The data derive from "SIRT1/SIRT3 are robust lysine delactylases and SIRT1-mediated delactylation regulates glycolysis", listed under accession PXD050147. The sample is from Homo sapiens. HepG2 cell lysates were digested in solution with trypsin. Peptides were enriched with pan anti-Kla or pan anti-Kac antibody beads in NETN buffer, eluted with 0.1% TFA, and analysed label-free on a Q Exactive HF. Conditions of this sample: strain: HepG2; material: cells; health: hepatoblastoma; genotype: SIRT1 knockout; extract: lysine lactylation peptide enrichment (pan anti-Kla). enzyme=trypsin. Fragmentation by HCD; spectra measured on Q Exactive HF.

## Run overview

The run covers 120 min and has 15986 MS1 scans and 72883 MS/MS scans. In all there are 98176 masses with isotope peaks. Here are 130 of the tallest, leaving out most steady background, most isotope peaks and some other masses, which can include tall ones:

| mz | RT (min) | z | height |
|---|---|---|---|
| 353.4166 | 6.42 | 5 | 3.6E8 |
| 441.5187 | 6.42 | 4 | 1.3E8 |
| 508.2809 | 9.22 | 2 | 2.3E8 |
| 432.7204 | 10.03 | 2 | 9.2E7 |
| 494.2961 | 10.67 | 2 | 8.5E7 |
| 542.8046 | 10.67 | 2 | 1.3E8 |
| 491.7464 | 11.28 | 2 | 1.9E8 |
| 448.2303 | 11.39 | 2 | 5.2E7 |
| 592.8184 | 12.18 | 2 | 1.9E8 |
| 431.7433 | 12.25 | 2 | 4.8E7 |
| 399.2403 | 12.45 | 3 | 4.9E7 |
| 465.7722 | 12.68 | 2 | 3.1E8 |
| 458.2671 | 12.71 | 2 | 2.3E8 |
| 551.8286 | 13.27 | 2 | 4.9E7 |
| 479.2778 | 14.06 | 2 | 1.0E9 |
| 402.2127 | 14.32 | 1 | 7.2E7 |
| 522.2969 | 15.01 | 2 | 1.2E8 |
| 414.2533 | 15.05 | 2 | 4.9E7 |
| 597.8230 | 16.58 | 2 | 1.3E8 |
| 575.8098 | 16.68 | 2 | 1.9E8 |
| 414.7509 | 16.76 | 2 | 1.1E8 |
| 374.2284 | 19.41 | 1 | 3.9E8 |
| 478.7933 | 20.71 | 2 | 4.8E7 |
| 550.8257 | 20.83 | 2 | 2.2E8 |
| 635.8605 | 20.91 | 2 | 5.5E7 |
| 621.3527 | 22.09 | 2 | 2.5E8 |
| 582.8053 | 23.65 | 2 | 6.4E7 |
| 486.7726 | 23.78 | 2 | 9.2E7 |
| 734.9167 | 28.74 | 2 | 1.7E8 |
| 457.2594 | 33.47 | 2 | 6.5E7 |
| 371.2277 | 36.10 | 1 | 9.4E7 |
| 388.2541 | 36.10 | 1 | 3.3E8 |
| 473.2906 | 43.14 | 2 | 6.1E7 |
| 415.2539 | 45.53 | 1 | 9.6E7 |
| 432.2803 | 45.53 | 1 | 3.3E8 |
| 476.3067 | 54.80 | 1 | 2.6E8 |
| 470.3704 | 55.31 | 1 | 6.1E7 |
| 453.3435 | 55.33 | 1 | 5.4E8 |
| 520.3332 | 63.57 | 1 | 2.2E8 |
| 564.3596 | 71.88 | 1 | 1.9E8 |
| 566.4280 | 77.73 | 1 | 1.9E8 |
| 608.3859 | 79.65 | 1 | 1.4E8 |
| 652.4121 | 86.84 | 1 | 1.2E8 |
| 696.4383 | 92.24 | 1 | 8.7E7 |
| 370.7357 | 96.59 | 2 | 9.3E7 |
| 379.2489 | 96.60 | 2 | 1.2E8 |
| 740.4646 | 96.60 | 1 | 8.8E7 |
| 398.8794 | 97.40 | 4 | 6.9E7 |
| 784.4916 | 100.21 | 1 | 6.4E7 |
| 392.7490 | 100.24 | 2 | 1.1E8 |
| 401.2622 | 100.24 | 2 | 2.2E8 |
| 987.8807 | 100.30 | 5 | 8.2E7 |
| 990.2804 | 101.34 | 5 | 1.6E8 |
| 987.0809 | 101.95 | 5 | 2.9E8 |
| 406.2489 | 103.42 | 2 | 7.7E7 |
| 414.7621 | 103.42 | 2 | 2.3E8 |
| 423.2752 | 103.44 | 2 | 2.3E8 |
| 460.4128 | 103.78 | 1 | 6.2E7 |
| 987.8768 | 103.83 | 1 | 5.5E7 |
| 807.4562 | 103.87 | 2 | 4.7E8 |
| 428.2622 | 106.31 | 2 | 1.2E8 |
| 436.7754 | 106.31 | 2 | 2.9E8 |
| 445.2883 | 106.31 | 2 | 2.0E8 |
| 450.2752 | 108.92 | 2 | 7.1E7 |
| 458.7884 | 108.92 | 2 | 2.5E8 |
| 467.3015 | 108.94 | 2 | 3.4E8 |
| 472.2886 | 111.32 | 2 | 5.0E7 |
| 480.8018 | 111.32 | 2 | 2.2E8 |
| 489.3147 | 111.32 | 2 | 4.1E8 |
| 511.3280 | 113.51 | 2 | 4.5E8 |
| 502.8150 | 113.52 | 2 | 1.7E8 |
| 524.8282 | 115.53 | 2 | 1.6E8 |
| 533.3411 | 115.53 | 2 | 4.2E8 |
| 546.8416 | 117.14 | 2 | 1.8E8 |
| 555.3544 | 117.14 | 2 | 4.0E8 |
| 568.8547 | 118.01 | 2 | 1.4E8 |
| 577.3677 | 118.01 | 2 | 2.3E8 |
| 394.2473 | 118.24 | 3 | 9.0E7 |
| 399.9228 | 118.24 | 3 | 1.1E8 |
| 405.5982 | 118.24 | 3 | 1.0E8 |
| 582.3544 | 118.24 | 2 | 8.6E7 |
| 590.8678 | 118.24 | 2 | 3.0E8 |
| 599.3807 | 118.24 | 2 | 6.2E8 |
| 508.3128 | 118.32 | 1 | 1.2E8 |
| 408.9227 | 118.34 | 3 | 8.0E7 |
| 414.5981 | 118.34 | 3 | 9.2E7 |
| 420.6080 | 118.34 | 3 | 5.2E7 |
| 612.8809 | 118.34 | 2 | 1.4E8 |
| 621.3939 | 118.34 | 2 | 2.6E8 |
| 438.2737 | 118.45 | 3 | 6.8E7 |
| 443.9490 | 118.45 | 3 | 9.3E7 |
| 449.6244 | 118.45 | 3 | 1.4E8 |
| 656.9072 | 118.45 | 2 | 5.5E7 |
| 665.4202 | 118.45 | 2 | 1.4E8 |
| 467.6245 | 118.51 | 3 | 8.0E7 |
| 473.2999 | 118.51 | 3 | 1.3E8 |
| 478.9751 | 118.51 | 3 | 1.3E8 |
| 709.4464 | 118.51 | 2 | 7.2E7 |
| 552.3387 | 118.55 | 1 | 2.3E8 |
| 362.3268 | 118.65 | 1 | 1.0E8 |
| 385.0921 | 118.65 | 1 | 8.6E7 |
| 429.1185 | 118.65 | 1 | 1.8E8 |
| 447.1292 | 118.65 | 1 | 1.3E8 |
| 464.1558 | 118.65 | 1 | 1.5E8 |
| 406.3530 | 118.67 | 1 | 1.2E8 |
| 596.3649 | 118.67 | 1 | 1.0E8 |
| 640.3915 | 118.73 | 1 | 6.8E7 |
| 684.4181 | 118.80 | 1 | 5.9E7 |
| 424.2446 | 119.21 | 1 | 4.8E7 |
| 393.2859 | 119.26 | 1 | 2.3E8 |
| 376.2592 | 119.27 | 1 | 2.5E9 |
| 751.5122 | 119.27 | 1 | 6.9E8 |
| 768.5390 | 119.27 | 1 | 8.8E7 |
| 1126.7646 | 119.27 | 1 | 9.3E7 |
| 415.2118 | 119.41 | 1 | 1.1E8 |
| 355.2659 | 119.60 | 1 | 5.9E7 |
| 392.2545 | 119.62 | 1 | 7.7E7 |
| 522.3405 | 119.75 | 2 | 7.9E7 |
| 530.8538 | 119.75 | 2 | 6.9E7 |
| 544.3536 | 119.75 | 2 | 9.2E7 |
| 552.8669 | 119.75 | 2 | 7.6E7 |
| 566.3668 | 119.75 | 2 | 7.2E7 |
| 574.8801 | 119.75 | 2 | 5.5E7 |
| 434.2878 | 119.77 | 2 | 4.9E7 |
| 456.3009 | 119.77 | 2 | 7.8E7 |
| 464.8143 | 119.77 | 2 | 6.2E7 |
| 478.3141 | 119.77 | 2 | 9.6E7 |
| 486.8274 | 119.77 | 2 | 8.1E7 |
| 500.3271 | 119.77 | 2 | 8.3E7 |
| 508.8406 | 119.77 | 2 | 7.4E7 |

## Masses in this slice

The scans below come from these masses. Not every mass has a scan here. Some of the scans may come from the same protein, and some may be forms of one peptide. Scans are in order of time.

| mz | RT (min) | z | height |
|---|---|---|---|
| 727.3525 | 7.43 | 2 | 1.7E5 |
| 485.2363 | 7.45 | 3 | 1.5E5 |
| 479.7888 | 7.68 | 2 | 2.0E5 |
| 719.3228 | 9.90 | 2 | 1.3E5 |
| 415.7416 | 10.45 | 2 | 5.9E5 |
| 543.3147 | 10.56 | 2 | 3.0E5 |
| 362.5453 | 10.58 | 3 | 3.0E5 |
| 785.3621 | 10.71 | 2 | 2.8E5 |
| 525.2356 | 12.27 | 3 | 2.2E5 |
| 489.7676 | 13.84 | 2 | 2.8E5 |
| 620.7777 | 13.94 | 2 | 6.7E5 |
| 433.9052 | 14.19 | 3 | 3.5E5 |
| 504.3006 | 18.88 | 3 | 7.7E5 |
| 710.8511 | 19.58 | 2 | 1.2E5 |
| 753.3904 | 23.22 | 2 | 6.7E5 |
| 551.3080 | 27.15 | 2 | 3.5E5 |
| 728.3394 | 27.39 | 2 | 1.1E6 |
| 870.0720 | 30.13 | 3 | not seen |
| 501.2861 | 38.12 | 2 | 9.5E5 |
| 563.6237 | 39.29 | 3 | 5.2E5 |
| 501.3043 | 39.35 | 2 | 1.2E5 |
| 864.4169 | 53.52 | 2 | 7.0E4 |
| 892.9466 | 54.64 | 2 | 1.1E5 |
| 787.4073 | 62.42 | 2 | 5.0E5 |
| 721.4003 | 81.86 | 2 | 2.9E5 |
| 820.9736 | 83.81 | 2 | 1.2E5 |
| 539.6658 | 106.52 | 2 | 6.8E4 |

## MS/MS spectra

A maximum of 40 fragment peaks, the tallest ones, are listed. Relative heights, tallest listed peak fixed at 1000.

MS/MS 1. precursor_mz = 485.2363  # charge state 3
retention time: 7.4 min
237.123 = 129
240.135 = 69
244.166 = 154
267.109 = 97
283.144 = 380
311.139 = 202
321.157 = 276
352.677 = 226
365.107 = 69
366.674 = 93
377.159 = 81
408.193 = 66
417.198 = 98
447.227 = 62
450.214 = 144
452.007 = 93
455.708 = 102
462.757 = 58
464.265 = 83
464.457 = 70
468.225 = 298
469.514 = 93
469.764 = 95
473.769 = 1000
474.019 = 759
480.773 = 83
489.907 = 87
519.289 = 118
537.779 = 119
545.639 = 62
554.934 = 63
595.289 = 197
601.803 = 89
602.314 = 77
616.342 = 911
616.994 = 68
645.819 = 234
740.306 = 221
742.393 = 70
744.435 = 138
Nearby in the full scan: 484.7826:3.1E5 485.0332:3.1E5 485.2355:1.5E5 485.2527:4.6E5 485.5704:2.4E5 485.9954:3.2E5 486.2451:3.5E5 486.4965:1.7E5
Possible peptides:
1) YTDNSEKPSGK(+72.02)R | 85%
Protein: BCL-6 corepressor (BCOR, Q6W2J9)
Peak assignments: 237.123 a2, 519.289 y4, 537.779 y9(2+), 595.289 y10(2+), 616.342 y5, 645.819 y11(2+), 744.435 y6

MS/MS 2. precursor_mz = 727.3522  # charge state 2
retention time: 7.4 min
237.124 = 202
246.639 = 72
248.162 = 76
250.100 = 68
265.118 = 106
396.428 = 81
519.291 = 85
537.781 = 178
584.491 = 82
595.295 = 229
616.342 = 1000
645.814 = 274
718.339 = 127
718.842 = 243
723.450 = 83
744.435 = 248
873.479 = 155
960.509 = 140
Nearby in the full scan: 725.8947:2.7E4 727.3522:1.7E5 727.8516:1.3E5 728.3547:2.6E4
Same neutral mass as scan 1, at another charge and at about the same time. Recurring here: that scan's y4, y5, y6, y9(2+), y10(2+) and y11(2+).
Possible peptides:
1) YTDNSEKPSGK(+72.02)R | 85%
Protein: BCL-6 corepressor (BCOR, Q6W2J9)
Peak assignments: 237.124 a2, 265.118 b2, 519.291 y4, 537.781 y9(2+), 595.295 y10(2+), 616.342 y5, 645.814 y11(2+), 718.339 precursor-18(2+), 718.842 precursor-17(2+), 744.435 y6, 873.479 y7, 960.509 y8

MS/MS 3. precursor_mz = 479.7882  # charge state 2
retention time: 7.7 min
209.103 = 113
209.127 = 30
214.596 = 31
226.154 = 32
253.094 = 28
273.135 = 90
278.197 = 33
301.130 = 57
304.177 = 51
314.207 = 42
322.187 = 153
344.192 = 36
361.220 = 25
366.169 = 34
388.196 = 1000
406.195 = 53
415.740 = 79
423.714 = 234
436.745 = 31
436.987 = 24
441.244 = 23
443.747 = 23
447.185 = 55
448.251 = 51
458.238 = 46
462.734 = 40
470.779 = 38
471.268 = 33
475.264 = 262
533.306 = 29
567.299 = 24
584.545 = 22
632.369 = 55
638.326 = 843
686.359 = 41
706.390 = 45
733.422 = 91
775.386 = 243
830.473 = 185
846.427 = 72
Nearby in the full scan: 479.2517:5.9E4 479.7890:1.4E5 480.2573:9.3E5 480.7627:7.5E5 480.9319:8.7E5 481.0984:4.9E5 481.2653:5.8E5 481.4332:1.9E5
Possible peptides:
1) KPTVTK(+72.02)GR | 40%
Protein: Translocating chain-associated membrane protein 1 (TRAM1, Q15629), if the peptide is right
Peak assignments: 209.127 b2-17, 226.154 b2, 415.740 y7(2+), 470.779 precursor-18(2+), 471.268 precursor-17(2+), 533.306 y4, 632.369 y5, 733.422 y6, 830.473 y7

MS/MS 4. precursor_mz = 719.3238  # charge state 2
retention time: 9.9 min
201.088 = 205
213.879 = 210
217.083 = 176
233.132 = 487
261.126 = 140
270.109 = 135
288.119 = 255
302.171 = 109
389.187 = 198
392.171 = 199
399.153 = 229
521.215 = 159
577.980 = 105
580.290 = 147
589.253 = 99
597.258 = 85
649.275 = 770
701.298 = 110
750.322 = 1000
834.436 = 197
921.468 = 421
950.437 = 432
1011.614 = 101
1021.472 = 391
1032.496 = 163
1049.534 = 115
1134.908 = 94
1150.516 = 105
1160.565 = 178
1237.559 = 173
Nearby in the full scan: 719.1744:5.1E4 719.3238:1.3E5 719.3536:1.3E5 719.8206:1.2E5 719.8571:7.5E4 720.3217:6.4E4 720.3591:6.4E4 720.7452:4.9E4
Possible peptides:
1) EASEAK(+72.02)TGAEC(+57.02)GR | 90%
Protein: Zinc finger protein 609 (ZNF609, O15014)
Peak assignments: 201.088 b2, 217.083 int SE, 270.109 b3-18, 288.119 b3, 302.171 int K(+72.02)T, 392.171 y3, 399.153 b4-18, 521.215 y4, 649.275 y6, 750.322 y7, 950.437 y8, 1021.472 y9, 1150.516 y10, 1237.559 y11

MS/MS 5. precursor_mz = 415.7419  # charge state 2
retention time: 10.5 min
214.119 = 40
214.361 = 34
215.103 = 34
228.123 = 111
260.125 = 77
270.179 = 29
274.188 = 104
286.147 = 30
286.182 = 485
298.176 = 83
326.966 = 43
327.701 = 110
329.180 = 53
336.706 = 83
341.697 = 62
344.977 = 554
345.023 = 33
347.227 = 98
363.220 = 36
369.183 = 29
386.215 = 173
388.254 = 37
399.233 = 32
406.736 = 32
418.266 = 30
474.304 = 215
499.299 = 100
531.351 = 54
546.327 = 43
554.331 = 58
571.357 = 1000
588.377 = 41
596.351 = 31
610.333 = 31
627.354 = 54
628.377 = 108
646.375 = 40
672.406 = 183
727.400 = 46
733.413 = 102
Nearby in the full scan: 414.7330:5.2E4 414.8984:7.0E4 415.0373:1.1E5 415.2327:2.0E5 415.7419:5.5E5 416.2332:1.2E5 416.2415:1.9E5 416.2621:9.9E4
Possible peptides:
1) SATPK(+72.02)VR | 90%
Protein: Zinc finger protein 609 (ZNF609, O15014)
Peak assignments: 260.125 b3, 270.179 int PK(+72.02)-28, 274.188 y2, 286.182 y4(2+), 298.176 int PK(+72.02), 327.701 y5-18(2+), 336.706 y5(2+), 363.220 y6-18(2+), 406.736 precursor-18(2+), 474.304 y3, 554.331 y4-17, 571.357 y4, 672.406 y5

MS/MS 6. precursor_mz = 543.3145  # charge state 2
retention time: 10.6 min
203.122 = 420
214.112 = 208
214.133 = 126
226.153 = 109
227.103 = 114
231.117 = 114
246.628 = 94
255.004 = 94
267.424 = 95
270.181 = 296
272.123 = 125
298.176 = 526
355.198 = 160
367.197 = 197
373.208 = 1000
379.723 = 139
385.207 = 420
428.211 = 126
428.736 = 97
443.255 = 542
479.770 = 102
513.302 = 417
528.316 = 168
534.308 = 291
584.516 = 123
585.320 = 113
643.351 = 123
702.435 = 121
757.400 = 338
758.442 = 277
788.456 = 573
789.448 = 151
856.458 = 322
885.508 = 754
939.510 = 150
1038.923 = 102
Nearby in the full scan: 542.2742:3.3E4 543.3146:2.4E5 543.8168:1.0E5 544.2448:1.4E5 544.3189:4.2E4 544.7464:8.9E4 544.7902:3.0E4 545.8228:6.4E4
Possible peptides:
1) K(+72.02)PSSLKPEK | 90%
Protein: Zinc finger protein 609 (ZNF609, O15014)
Peak assignments: 226.153 int KP, 227.103 int PE, 270.181 a2, 272.123 int PSS, 298.176 b2, 355.198 y3-18, 367.197 b3-18, 373.208 y3, 385.207 b3, 443.255 y8(2+), 513.302 int PSSLK, 534.308 precursor-18(2+), 585.320 b5, 788.456 y7, 885.508 y8, 939.510 b8

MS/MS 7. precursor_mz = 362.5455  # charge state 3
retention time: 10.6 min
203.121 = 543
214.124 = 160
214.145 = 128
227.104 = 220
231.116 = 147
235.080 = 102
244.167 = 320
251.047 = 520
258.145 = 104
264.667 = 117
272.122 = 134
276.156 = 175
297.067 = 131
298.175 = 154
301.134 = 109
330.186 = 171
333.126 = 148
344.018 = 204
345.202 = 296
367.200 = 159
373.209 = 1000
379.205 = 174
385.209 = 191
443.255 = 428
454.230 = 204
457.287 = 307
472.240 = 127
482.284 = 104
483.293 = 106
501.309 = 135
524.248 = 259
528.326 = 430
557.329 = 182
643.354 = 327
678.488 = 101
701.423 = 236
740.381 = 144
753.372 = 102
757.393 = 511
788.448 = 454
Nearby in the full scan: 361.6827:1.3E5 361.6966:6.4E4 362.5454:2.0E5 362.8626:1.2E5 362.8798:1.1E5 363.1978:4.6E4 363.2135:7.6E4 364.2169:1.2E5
The same neutral mass as scan 6, at another charge and at about the same time. The peaks in common include scan 6's b2, b3, y3, y7 and y8(2+).
Possible peptides:
1) K(+72.02)PSSLKPEK | 90%
Protein: Zinc finger protein 609 (ZNF609, O15014)
Peak assignments: 258.145 y2-18, 272.122 int PSS, 276.156 y2, 298.175 b2, 367.200 b3-18, 373.209 y3, 385.209 b3, 443.255 y8(2+), 454.230 b4-18, 472.240 b4, 483.293 y4-18, 501.309 y4, 701.423 y6, 788.448 y7

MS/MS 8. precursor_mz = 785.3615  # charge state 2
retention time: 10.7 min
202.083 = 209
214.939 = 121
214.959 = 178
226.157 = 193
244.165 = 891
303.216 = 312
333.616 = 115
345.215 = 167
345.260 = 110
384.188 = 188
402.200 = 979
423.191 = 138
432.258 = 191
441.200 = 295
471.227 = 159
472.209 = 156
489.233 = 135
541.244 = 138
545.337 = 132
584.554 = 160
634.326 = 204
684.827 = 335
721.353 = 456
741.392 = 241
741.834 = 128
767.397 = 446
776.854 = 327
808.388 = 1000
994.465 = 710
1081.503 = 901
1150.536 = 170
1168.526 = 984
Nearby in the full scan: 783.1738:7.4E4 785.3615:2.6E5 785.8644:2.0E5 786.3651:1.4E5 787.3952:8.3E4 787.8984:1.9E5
Possible peptides:
1) SNK(+72.02)SSWSSSDEKR | 75%
Protein: MYND-type zinc finger-containing chromatin reader ZMYND8 (ZMYND8, Q9ULU4), if the peptide is right
Peak assignments: 202.083 b2, 303.216 y2, 384.188 b3-18, 402.200 b3, 432.258 y3, 471.227 b4-18, 472.209 b4-17, 489.233 b4, 541.244 y9(2+), 634.326 y5, 684.827 y11(2+), 721.353 y6, 776.854 precursor-17(2+), 808.388 y7, 994.465 y8, 1081.503 y9, 1168.526 y10

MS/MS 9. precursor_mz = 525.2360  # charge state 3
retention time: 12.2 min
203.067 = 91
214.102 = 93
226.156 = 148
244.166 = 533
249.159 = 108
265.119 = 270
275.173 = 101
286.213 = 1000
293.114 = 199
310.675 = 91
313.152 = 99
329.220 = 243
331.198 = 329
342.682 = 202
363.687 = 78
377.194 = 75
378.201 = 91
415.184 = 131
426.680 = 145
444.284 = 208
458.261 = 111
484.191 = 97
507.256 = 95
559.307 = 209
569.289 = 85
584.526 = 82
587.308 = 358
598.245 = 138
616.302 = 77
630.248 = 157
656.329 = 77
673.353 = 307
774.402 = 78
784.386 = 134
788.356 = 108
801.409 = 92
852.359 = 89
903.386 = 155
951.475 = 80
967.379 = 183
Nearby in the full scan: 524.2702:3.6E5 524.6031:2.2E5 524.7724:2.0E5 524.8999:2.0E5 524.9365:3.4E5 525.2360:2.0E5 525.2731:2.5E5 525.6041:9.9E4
Possible peptides:
1) K(+72.02)IYEDGDDDM(+15.99)KR as its M+1 isotope | 40%
Protein: Calcyclin-binding protein (CACYBP, Q9HB71), if the peptide is right
Peak assignments: 286.213 a2, 426.680 y7(2+), 484.191 y8(2+), 598.245 y10-64(2+), 616.302 y5-64, 630.248 y10(2+), 788.356 y7-64, 852.359 y7, 903.386 y8-64, 967.379 y8

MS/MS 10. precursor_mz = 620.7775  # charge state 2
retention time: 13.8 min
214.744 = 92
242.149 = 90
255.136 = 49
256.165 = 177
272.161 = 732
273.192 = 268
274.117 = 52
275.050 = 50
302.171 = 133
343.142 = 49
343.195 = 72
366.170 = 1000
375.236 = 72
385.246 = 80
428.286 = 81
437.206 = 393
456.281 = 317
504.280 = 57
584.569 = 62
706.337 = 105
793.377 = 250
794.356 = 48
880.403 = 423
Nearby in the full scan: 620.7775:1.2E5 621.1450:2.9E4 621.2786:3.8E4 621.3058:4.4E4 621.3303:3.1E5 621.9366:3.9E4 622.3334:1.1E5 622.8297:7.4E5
Possible peptides:
1) SSWSSSDEK(+72.02)R | 75%
Protein: MYND-type zinc finger-containing chromatin reader ZMYND8 (ZMYND8, Q9ULU4), if the peptide is right
Peak assignments: 343.142 b3-18, 375.236 y2, 504.280 y3, 706.337 y5, 793.377 y6, 880.403 y7

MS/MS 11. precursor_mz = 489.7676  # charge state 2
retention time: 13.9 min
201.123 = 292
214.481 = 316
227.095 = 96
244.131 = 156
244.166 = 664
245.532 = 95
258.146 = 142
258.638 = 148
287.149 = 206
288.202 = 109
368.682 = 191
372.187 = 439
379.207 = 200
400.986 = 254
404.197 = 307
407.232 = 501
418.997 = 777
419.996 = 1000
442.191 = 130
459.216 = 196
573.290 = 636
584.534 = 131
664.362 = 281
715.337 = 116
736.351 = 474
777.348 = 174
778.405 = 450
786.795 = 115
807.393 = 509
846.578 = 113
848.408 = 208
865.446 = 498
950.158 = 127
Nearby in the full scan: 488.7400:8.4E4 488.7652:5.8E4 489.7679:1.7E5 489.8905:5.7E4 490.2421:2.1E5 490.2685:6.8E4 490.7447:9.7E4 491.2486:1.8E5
Possible peptides:
1) LSNGK(+72.02)YPK | 90%
Protein: BCL-6 corepressor (BCOR, Q6W2J9)
Peak assignments: 201.123 b2, 244.166 y2, 372.187 b4, 407.232 y3, 459.216 int SNGK(+72.02), 664.362 y5, 778.405 y6, 848.408 y7-17, 865.446 y7

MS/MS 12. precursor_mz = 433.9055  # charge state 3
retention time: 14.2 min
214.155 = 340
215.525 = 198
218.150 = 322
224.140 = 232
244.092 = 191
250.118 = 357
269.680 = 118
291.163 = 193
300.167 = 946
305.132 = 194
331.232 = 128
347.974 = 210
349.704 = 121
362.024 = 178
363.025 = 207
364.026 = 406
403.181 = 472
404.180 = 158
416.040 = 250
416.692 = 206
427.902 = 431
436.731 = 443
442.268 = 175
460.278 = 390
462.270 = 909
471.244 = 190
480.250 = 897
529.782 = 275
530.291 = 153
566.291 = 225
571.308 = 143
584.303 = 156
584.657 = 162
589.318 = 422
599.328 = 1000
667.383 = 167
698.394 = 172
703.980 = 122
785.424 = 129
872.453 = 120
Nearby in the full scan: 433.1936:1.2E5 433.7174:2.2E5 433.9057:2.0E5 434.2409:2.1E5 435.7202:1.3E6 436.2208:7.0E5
Possible peptides:
1) QLVSSSVHSK(+72.02)R | 85%
Protein: Cdc42 effector protein 4 (CDC42EP4, Q9H3Q1)
Peak assignments: 214.155 a2, 224.140 b2-18, 291.163 y4-18(2+), 300.167 y4(2+), 349.704 y5(2+), 427.902 precursor-18(3+), 436.731 y7(2+), 462.270 y3, 471.244 y8-18(2+), 480.250 y8(2+), 529.782 y9(2+), 584.303 b6-18, 599.328 y4, 698.394 y5, 785.424 y6, 872.453 y7

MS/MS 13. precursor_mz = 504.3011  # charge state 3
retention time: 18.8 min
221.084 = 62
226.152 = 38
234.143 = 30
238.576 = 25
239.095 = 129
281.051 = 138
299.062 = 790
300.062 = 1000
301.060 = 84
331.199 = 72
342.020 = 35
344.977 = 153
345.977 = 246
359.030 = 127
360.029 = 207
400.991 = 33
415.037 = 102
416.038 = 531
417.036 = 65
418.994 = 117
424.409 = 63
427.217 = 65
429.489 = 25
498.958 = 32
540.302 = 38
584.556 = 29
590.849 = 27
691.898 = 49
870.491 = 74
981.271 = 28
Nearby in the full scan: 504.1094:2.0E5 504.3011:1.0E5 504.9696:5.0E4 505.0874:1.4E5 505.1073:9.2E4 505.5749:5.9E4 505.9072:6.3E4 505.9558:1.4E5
Possible peptides:
1) KPSSLKPEK(+72.02)IPSK | 35%
Protein: Zinc finger protein 609 (ZNF609, O15014), if the peptide is right
Peak assignments: 226.152 b2, 234.143 y2, 331.199 y3, 590.849 b10(2+), 691.898 y12(2+), 870.491 y7

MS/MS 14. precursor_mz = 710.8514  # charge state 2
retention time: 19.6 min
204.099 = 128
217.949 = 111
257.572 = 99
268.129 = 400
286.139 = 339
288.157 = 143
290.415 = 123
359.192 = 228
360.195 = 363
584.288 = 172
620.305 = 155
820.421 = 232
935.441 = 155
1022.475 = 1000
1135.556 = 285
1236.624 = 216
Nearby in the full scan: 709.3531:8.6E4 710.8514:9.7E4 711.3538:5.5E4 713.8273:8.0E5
Possible peptides:
1) SPTISDK(+72.02)TSQER | 90%
Protein: Zinc finger protein 609 (ZNF609, O15014)
Peak assignments: 268.129 b3-18, 286.139 b3, 620.305 y5, 820.421 y6, 935.441 y7, 1022.475 y8, 1135.556 y9, 1236.624 y10

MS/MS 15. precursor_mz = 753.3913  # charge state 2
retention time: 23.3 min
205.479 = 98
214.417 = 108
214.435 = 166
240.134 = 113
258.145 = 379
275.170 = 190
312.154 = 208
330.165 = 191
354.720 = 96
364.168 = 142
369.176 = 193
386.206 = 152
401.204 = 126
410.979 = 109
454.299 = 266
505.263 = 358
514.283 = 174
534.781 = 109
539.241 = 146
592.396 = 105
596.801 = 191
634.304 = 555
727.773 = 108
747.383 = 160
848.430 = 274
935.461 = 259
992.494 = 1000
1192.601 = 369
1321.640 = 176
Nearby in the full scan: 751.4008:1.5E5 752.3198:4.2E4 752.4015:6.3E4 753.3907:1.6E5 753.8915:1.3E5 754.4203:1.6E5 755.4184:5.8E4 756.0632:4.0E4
Possible peptides:
1) IAEK(+72.02)GSTIETEQK | 75%
Protein: Protein enabled homolog (ENAH, Q8N8S7), if the peptide is right
Peak assignments: 258.145 y2-17, 275.170 y2, 312.154 int EK(+72.02)-18, 330.165 int EK(+72.02), 401.204 int AEK(+72.02), 505.263 y4, 514.283 b4, 596.801 y10(2+), 634.304 y5, 747.383 y6, 848.430 y7, 935.461 y8, 1192.601 y10, 1321.640 y11

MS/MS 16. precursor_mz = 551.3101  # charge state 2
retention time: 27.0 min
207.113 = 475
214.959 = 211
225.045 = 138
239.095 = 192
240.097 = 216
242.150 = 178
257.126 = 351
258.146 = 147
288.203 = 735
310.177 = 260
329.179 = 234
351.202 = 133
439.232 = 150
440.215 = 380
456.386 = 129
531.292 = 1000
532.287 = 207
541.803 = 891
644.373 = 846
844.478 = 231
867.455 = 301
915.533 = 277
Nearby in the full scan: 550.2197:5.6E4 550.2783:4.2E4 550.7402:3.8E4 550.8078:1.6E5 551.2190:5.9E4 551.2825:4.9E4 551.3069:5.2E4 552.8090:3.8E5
Possible peptides:
1) QGAK(+72.02)INEIR as its M+1 isotope | 90%
Protein: Poly(rC)-binding protein 2 (PCBP2, Q15366)
Peak assignments: 240.097 b3-17, 257.126 b3, 288.203 y2, 439.232 b4-18, 440.215 b4-17, 531.292 y4, 541.803 precursor-18(2+), 644.373 y5, 844.478 y6, 915.533 y7

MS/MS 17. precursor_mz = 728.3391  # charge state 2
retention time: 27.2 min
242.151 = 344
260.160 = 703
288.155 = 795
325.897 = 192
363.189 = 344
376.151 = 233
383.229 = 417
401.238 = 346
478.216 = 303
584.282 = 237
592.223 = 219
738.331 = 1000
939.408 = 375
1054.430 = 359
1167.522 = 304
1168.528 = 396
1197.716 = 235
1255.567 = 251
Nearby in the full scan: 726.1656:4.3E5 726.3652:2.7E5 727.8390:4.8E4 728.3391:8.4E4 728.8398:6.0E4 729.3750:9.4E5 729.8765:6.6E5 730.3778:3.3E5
Possible peptides:
1) K(+72.02)SIDSNPYDTDK as its M+1 isotope | 90%
Protein: Vesicle-fusing ATPase (NSF, P46459)
Peak assignments: 260.160 a2, 288.155 b2, 363.189 y3, 376.151 int PYD, 383.229 b3-18, 401.238 b3, 478.216 y4, 592.223 int PYDTD, 738.331 y6, 939.408 y8, 1054.430 y9, 1167.522 y10, 1168.528 y10 13C

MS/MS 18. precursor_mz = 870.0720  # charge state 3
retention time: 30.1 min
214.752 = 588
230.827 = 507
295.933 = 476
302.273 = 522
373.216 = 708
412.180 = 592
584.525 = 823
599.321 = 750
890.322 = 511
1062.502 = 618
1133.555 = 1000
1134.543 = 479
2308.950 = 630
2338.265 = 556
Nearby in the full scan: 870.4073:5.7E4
Possible peptides:
1) EDKGEDSEPVTSK(+72.02)ASSTSTPEPTR as its M+1 isotope | 40%
Protein: Protein enabled homolog (ENAH, Q8N8S7), if the peptide is right
Peak assignments: 373.216 y3, 412.180 b4-18, 599.321 y5, 890.322 b8, 1062.502 y10, 1133.555 y11

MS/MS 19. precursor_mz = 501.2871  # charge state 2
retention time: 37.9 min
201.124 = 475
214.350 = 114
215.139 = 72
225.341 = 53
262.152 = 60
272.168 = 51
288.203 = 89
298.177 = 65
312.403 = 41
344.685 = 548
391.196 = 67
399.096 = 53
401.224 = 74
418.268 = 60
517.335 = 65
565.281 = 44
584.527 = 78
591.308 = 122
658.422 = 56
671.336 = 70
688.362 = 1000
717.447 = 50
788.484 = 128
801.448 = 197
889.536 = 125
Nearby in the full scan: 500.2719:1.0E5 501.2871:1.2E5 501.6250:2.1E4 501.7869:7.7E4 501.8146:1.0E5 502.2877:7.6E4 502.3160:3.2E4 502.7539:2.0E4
Possible peptides:
1) SLLPK(+72.02)ESR | 75%
Protein: MYND-type zinc finger-containing chromatin reader ZMYND8 (ZMYND8, Q9ULU4), if the peptide is right
Peak assignments: 201.124 b2, 262.152 y2, 298.177 int PK(+72.02), 344.685 y5(2+), 391.196 y3, 401.224 y6(2+), 591.308 y4, 671.336 y5-17, 688.362 y5, 801.448 y6

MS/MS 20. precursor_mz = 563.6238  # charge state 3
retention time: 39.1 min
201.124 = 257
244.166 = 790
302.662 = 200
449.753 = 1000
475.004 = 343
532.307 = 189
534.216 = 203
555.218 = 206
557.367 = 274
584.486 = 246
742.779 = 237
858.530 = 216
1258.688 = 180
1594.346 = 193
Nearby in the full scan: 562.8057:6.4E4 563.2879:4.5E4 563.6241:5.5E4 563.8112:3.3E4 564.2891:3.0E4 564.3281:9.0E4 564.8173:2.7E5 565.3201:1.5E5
Possible peptides:
1) SDHNTSTSTK(+72.02)SLLPK as its M+1 isotope | 40%
Protein: MYND-type zinc finger-containing chromatin reader ZMYND8 (ZMYND8, Q9ULU4), if the peptide is right
Peak assignments: 244.166 y2, 555.218 b5, 557.367 y5, 858.530 y7

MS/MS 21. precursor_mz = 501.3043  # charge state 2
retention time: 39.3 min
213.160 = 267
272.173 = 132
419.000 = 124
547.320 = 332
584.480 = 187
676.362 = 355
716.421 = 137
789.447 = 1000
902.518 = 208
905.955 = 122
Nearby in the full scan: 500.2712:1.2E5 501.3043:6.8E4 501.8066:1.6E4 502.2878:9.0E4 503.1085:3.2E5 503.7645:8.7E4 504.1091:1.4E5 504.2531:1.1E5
Possible peptides:
1) VLLEK(+72.02)ATR | 75%
Protein: Calcyclin-binding protein (CACYBP, Q9HB71), if the peptide is right
Peak assignments: 213.160 b2, 547.320 y4, 676.362 y5, 789.447 y6

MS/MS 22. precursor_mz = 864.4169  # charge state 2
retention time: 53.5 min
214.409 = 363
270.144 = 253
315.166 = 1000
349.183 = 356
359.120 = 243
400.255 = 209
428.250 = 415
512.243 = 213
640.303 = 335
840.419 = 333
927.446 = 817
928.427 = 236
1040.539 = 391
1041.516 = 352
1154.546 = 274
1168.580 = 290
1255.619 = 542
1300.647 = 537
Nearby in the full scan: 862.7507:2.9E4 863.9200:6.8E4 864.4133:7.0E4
Possible peptides:
1) GEGDLSQLSK(+72.02)QYSSR as its M+1 isotope | 90%
Protein: Spliceosome-associated protein CWC15 homolog (CWC15, Q9P013)
Peak assignments: 349.183 y3, 359.120 b4, 512.243 y4, 640.303 y5, 840.419 y6, 927.446 y7, 1040.539 y8, 1168.580 y9, 1255.619 y10

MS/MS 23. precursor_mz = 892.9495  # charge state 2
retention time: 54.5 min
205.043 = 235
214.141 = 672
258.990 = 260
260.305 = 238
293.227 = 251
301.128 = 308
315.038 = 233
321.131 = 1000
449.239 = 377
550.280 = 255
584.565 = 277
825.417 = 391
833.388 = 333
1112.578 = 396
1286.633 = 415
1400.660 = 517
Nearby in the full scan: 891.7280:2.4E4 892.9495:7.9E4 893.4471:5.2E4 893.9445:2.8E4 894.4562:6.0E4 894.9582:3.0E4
Possible peptides:
1) VVWNSSSK(+72.02)FQTSSQK | 40%
Protein: MYND-type zinc finger-containing chromatin reader ZMYND8 (ZMYND8, Q9ULU4), if the peptide is right
Peak assignments: 449.239 y4, 550.280 y5, 825.417 y7, 1112.578 y9, 1286.633 y11, 1400.660 y12

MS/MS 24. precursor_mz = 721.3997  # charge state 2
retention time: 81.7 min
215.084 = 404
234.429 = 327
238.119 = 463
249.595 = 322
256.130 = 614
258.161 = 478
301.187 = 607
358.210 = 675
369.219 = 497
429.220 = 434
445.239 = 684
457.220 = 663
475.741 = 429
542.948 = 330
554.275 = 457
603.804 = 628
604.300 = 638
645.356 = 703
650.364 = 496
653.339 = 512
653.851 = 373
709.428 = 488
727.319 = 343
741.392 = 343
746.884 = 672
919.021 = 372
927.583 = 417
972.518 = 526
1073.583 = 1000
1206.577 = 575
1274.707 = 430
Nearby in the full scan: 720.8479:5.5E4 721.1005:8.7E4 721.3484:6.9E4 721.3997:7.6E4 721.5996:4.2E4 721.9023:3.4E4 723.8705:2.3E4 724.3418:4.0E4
Possible peptides:
1) APSLTDLVK(+72.02)SGPGK | 90%
Protein: Zinc finger protein 609 (ZNF609, O15014)
Peak assignments: 238.119 b3-18, 256.130 b3, 301.187 y3, 358.210 y4, 369.219 b4, 445.239 y5, 645.356 y6, 972.518 y9, 1073.583 y10

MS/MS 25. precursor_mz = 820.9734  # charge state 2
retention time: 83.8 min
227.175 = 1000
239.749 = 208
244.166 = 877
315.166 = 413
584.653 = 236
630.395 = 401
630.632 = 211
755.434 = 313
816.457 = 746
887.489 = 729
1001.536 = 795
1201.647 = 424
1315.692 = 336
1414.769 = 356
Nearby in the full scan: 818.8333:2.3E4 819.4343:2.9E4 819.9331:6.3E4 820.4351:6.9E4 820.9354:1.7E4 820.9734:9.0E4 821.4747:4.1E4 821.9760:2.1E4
Possible peptides:
1) LIVNK(+72.02)NAGETLLQR | 90%
Protein: BCL-6 corepressor (BCOR, Q6W2J9) (or a close relative)
Peak assignments: 227.175 b2, 315.166 int NK(+72.02), 630.395 y5, 755.434 y13-18(2+), 816.457 y7, 887.489 y8, 1001.536 y9, 1201.647 y10, 1315.692 y11, 1414.769 y12

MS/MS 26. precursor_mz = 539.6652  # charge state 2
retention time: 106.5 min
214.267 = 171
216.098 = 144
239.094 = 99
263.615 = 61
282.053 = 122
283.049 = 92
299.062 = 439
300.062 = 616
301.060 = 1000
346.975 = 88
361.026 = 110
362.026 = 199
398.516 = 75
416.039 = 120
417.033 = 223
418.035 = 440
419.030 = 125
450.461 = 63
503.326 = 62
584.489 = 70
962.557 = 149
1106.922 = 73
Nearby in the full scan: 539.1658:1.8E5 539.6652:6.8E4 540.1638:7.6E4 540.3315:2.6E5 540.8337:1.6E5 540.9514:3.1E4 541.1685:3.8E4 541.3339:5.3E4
Possible peptides: unknown

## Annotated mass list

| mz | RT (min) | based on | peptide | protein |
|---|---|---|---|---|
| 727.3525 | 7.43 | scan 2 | YTDNSEKPSGK(+72.02)R | BCOR |
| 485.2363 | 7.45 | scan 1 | YTDNSEKPSGK(+72.02)R | BCOR |
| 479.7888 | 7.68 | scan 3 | KPTVTK(+72.02)GR (only a guess) | TRAM1, if the peptide is right |
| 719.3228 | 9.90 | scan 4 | EASEAK(+72.02)TGAEC(+57.02)GR | ZNF609 |
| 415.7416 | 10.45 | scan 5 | SATPK(+72.02)VR | ZNF609 |
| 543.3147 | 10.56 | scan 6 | K(+72.02)PSSLKPEK | ZNF609 |
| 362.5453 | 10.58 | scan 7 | K(+72.02)PSSLKPEK | ZNF609 |
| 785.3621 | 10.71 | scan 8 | SNK(+72.02)SSWSSSDEKR (uncertain) | ZMYND8, if the peptide is right |
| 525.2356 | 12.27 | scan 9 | K(+72.02)IYEDGDDDM(+15.99)KR as its M+1 isotope (only a guess) | CACYBP, if the peptide is right |
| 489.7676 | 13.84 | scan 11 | LSNGK(+72.02)YPK | BCOR |
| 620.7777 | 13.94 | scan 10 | SSWSSSDEK(+72.02)R (uncertain) | ZMYND8, if the peptide is right |
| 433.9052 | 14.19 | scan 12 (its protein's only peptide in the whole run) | QLVSSSVHSK(+72.02)R | CDC42EP4 (rests on one peptide) |
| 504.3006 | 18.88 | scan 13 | KPSSLKPEK(+72.02)IPSK (only a guess) | ZNF609, if the peptide is right |
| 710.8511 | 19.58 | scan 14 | SPTISDK(+72.02)TSQER | ZNF609 |
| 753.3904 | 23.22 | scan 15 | IAEK(+72.02)GSTIETEQK (uncertain) | ENAH, if the peptide is right |
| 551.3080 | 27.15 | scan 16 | QGAK(+72.02)INEIR as its M+1 isotope | PCBP2 |
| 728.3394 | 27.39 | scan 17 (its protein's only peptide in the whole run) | K(+72.02)SIDSNPYDTDK as its M+1 isotope | NSF (rests on one peptide) |
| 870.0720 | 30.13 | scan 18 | EDKGEDSEPVTSK(+72.02)ASSTSTPEPTR as its M+1 isotope (only a guess) | ENAH, if the peptide is right |
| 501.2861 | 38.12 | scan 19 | SLLPK(+72.02)ESR (uncertain) | ZMYND8, if the peptide is right |
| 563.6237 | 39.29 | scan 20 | SDHNTSTSTK(+72.02)SLLPK as its M+1 isotope (only a guess) | ZMYND8, if the peptide is right |
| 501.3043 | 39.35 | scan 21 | VLLEK(+72.02)ATR (uncertain) | CACYBP, if the peptide is right |
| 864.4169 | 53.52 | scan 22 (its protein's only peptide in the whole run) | GEGDLSQLSK(+72.02)QYSSR as its M+1 isotope | CWC15 (rests on one peptide) |
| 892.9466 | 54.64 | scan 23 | VVWNSSSK(+72.02)FQTSSQK (only a guess) | ZMYND8, if the peptide is right |
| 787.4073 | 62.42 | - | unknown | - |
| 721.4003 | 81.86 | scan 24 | APSLTDLVK(+72.02)SGPGK | ZNF609 |
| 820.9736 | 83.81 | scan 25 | LIVNK(+72.02)NAGETLLQR | BCOR (or a close relative) |
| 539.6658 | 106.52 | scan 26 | unknown | - |

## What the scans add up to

- Scans 1, 2, 11 and 25: 3 peptides of BCL-6 corepressor (BCOR, Q6W2J9). These scans cover residues 388-395, 1350-1361 and 1456-1469 of its 1755 residues. 1 of the peptides could also come from a close relative.
- Scans 4, 5, 6, 7, 14 and 24: 5 peptides of Zinc finger protein 609 (ZNF609, O15014). These scans cover residues 564-570, 639-647, 1053-1066, 1110-1122 and 1313-1324 of its 1411 residues. Scan 13 may belong here too.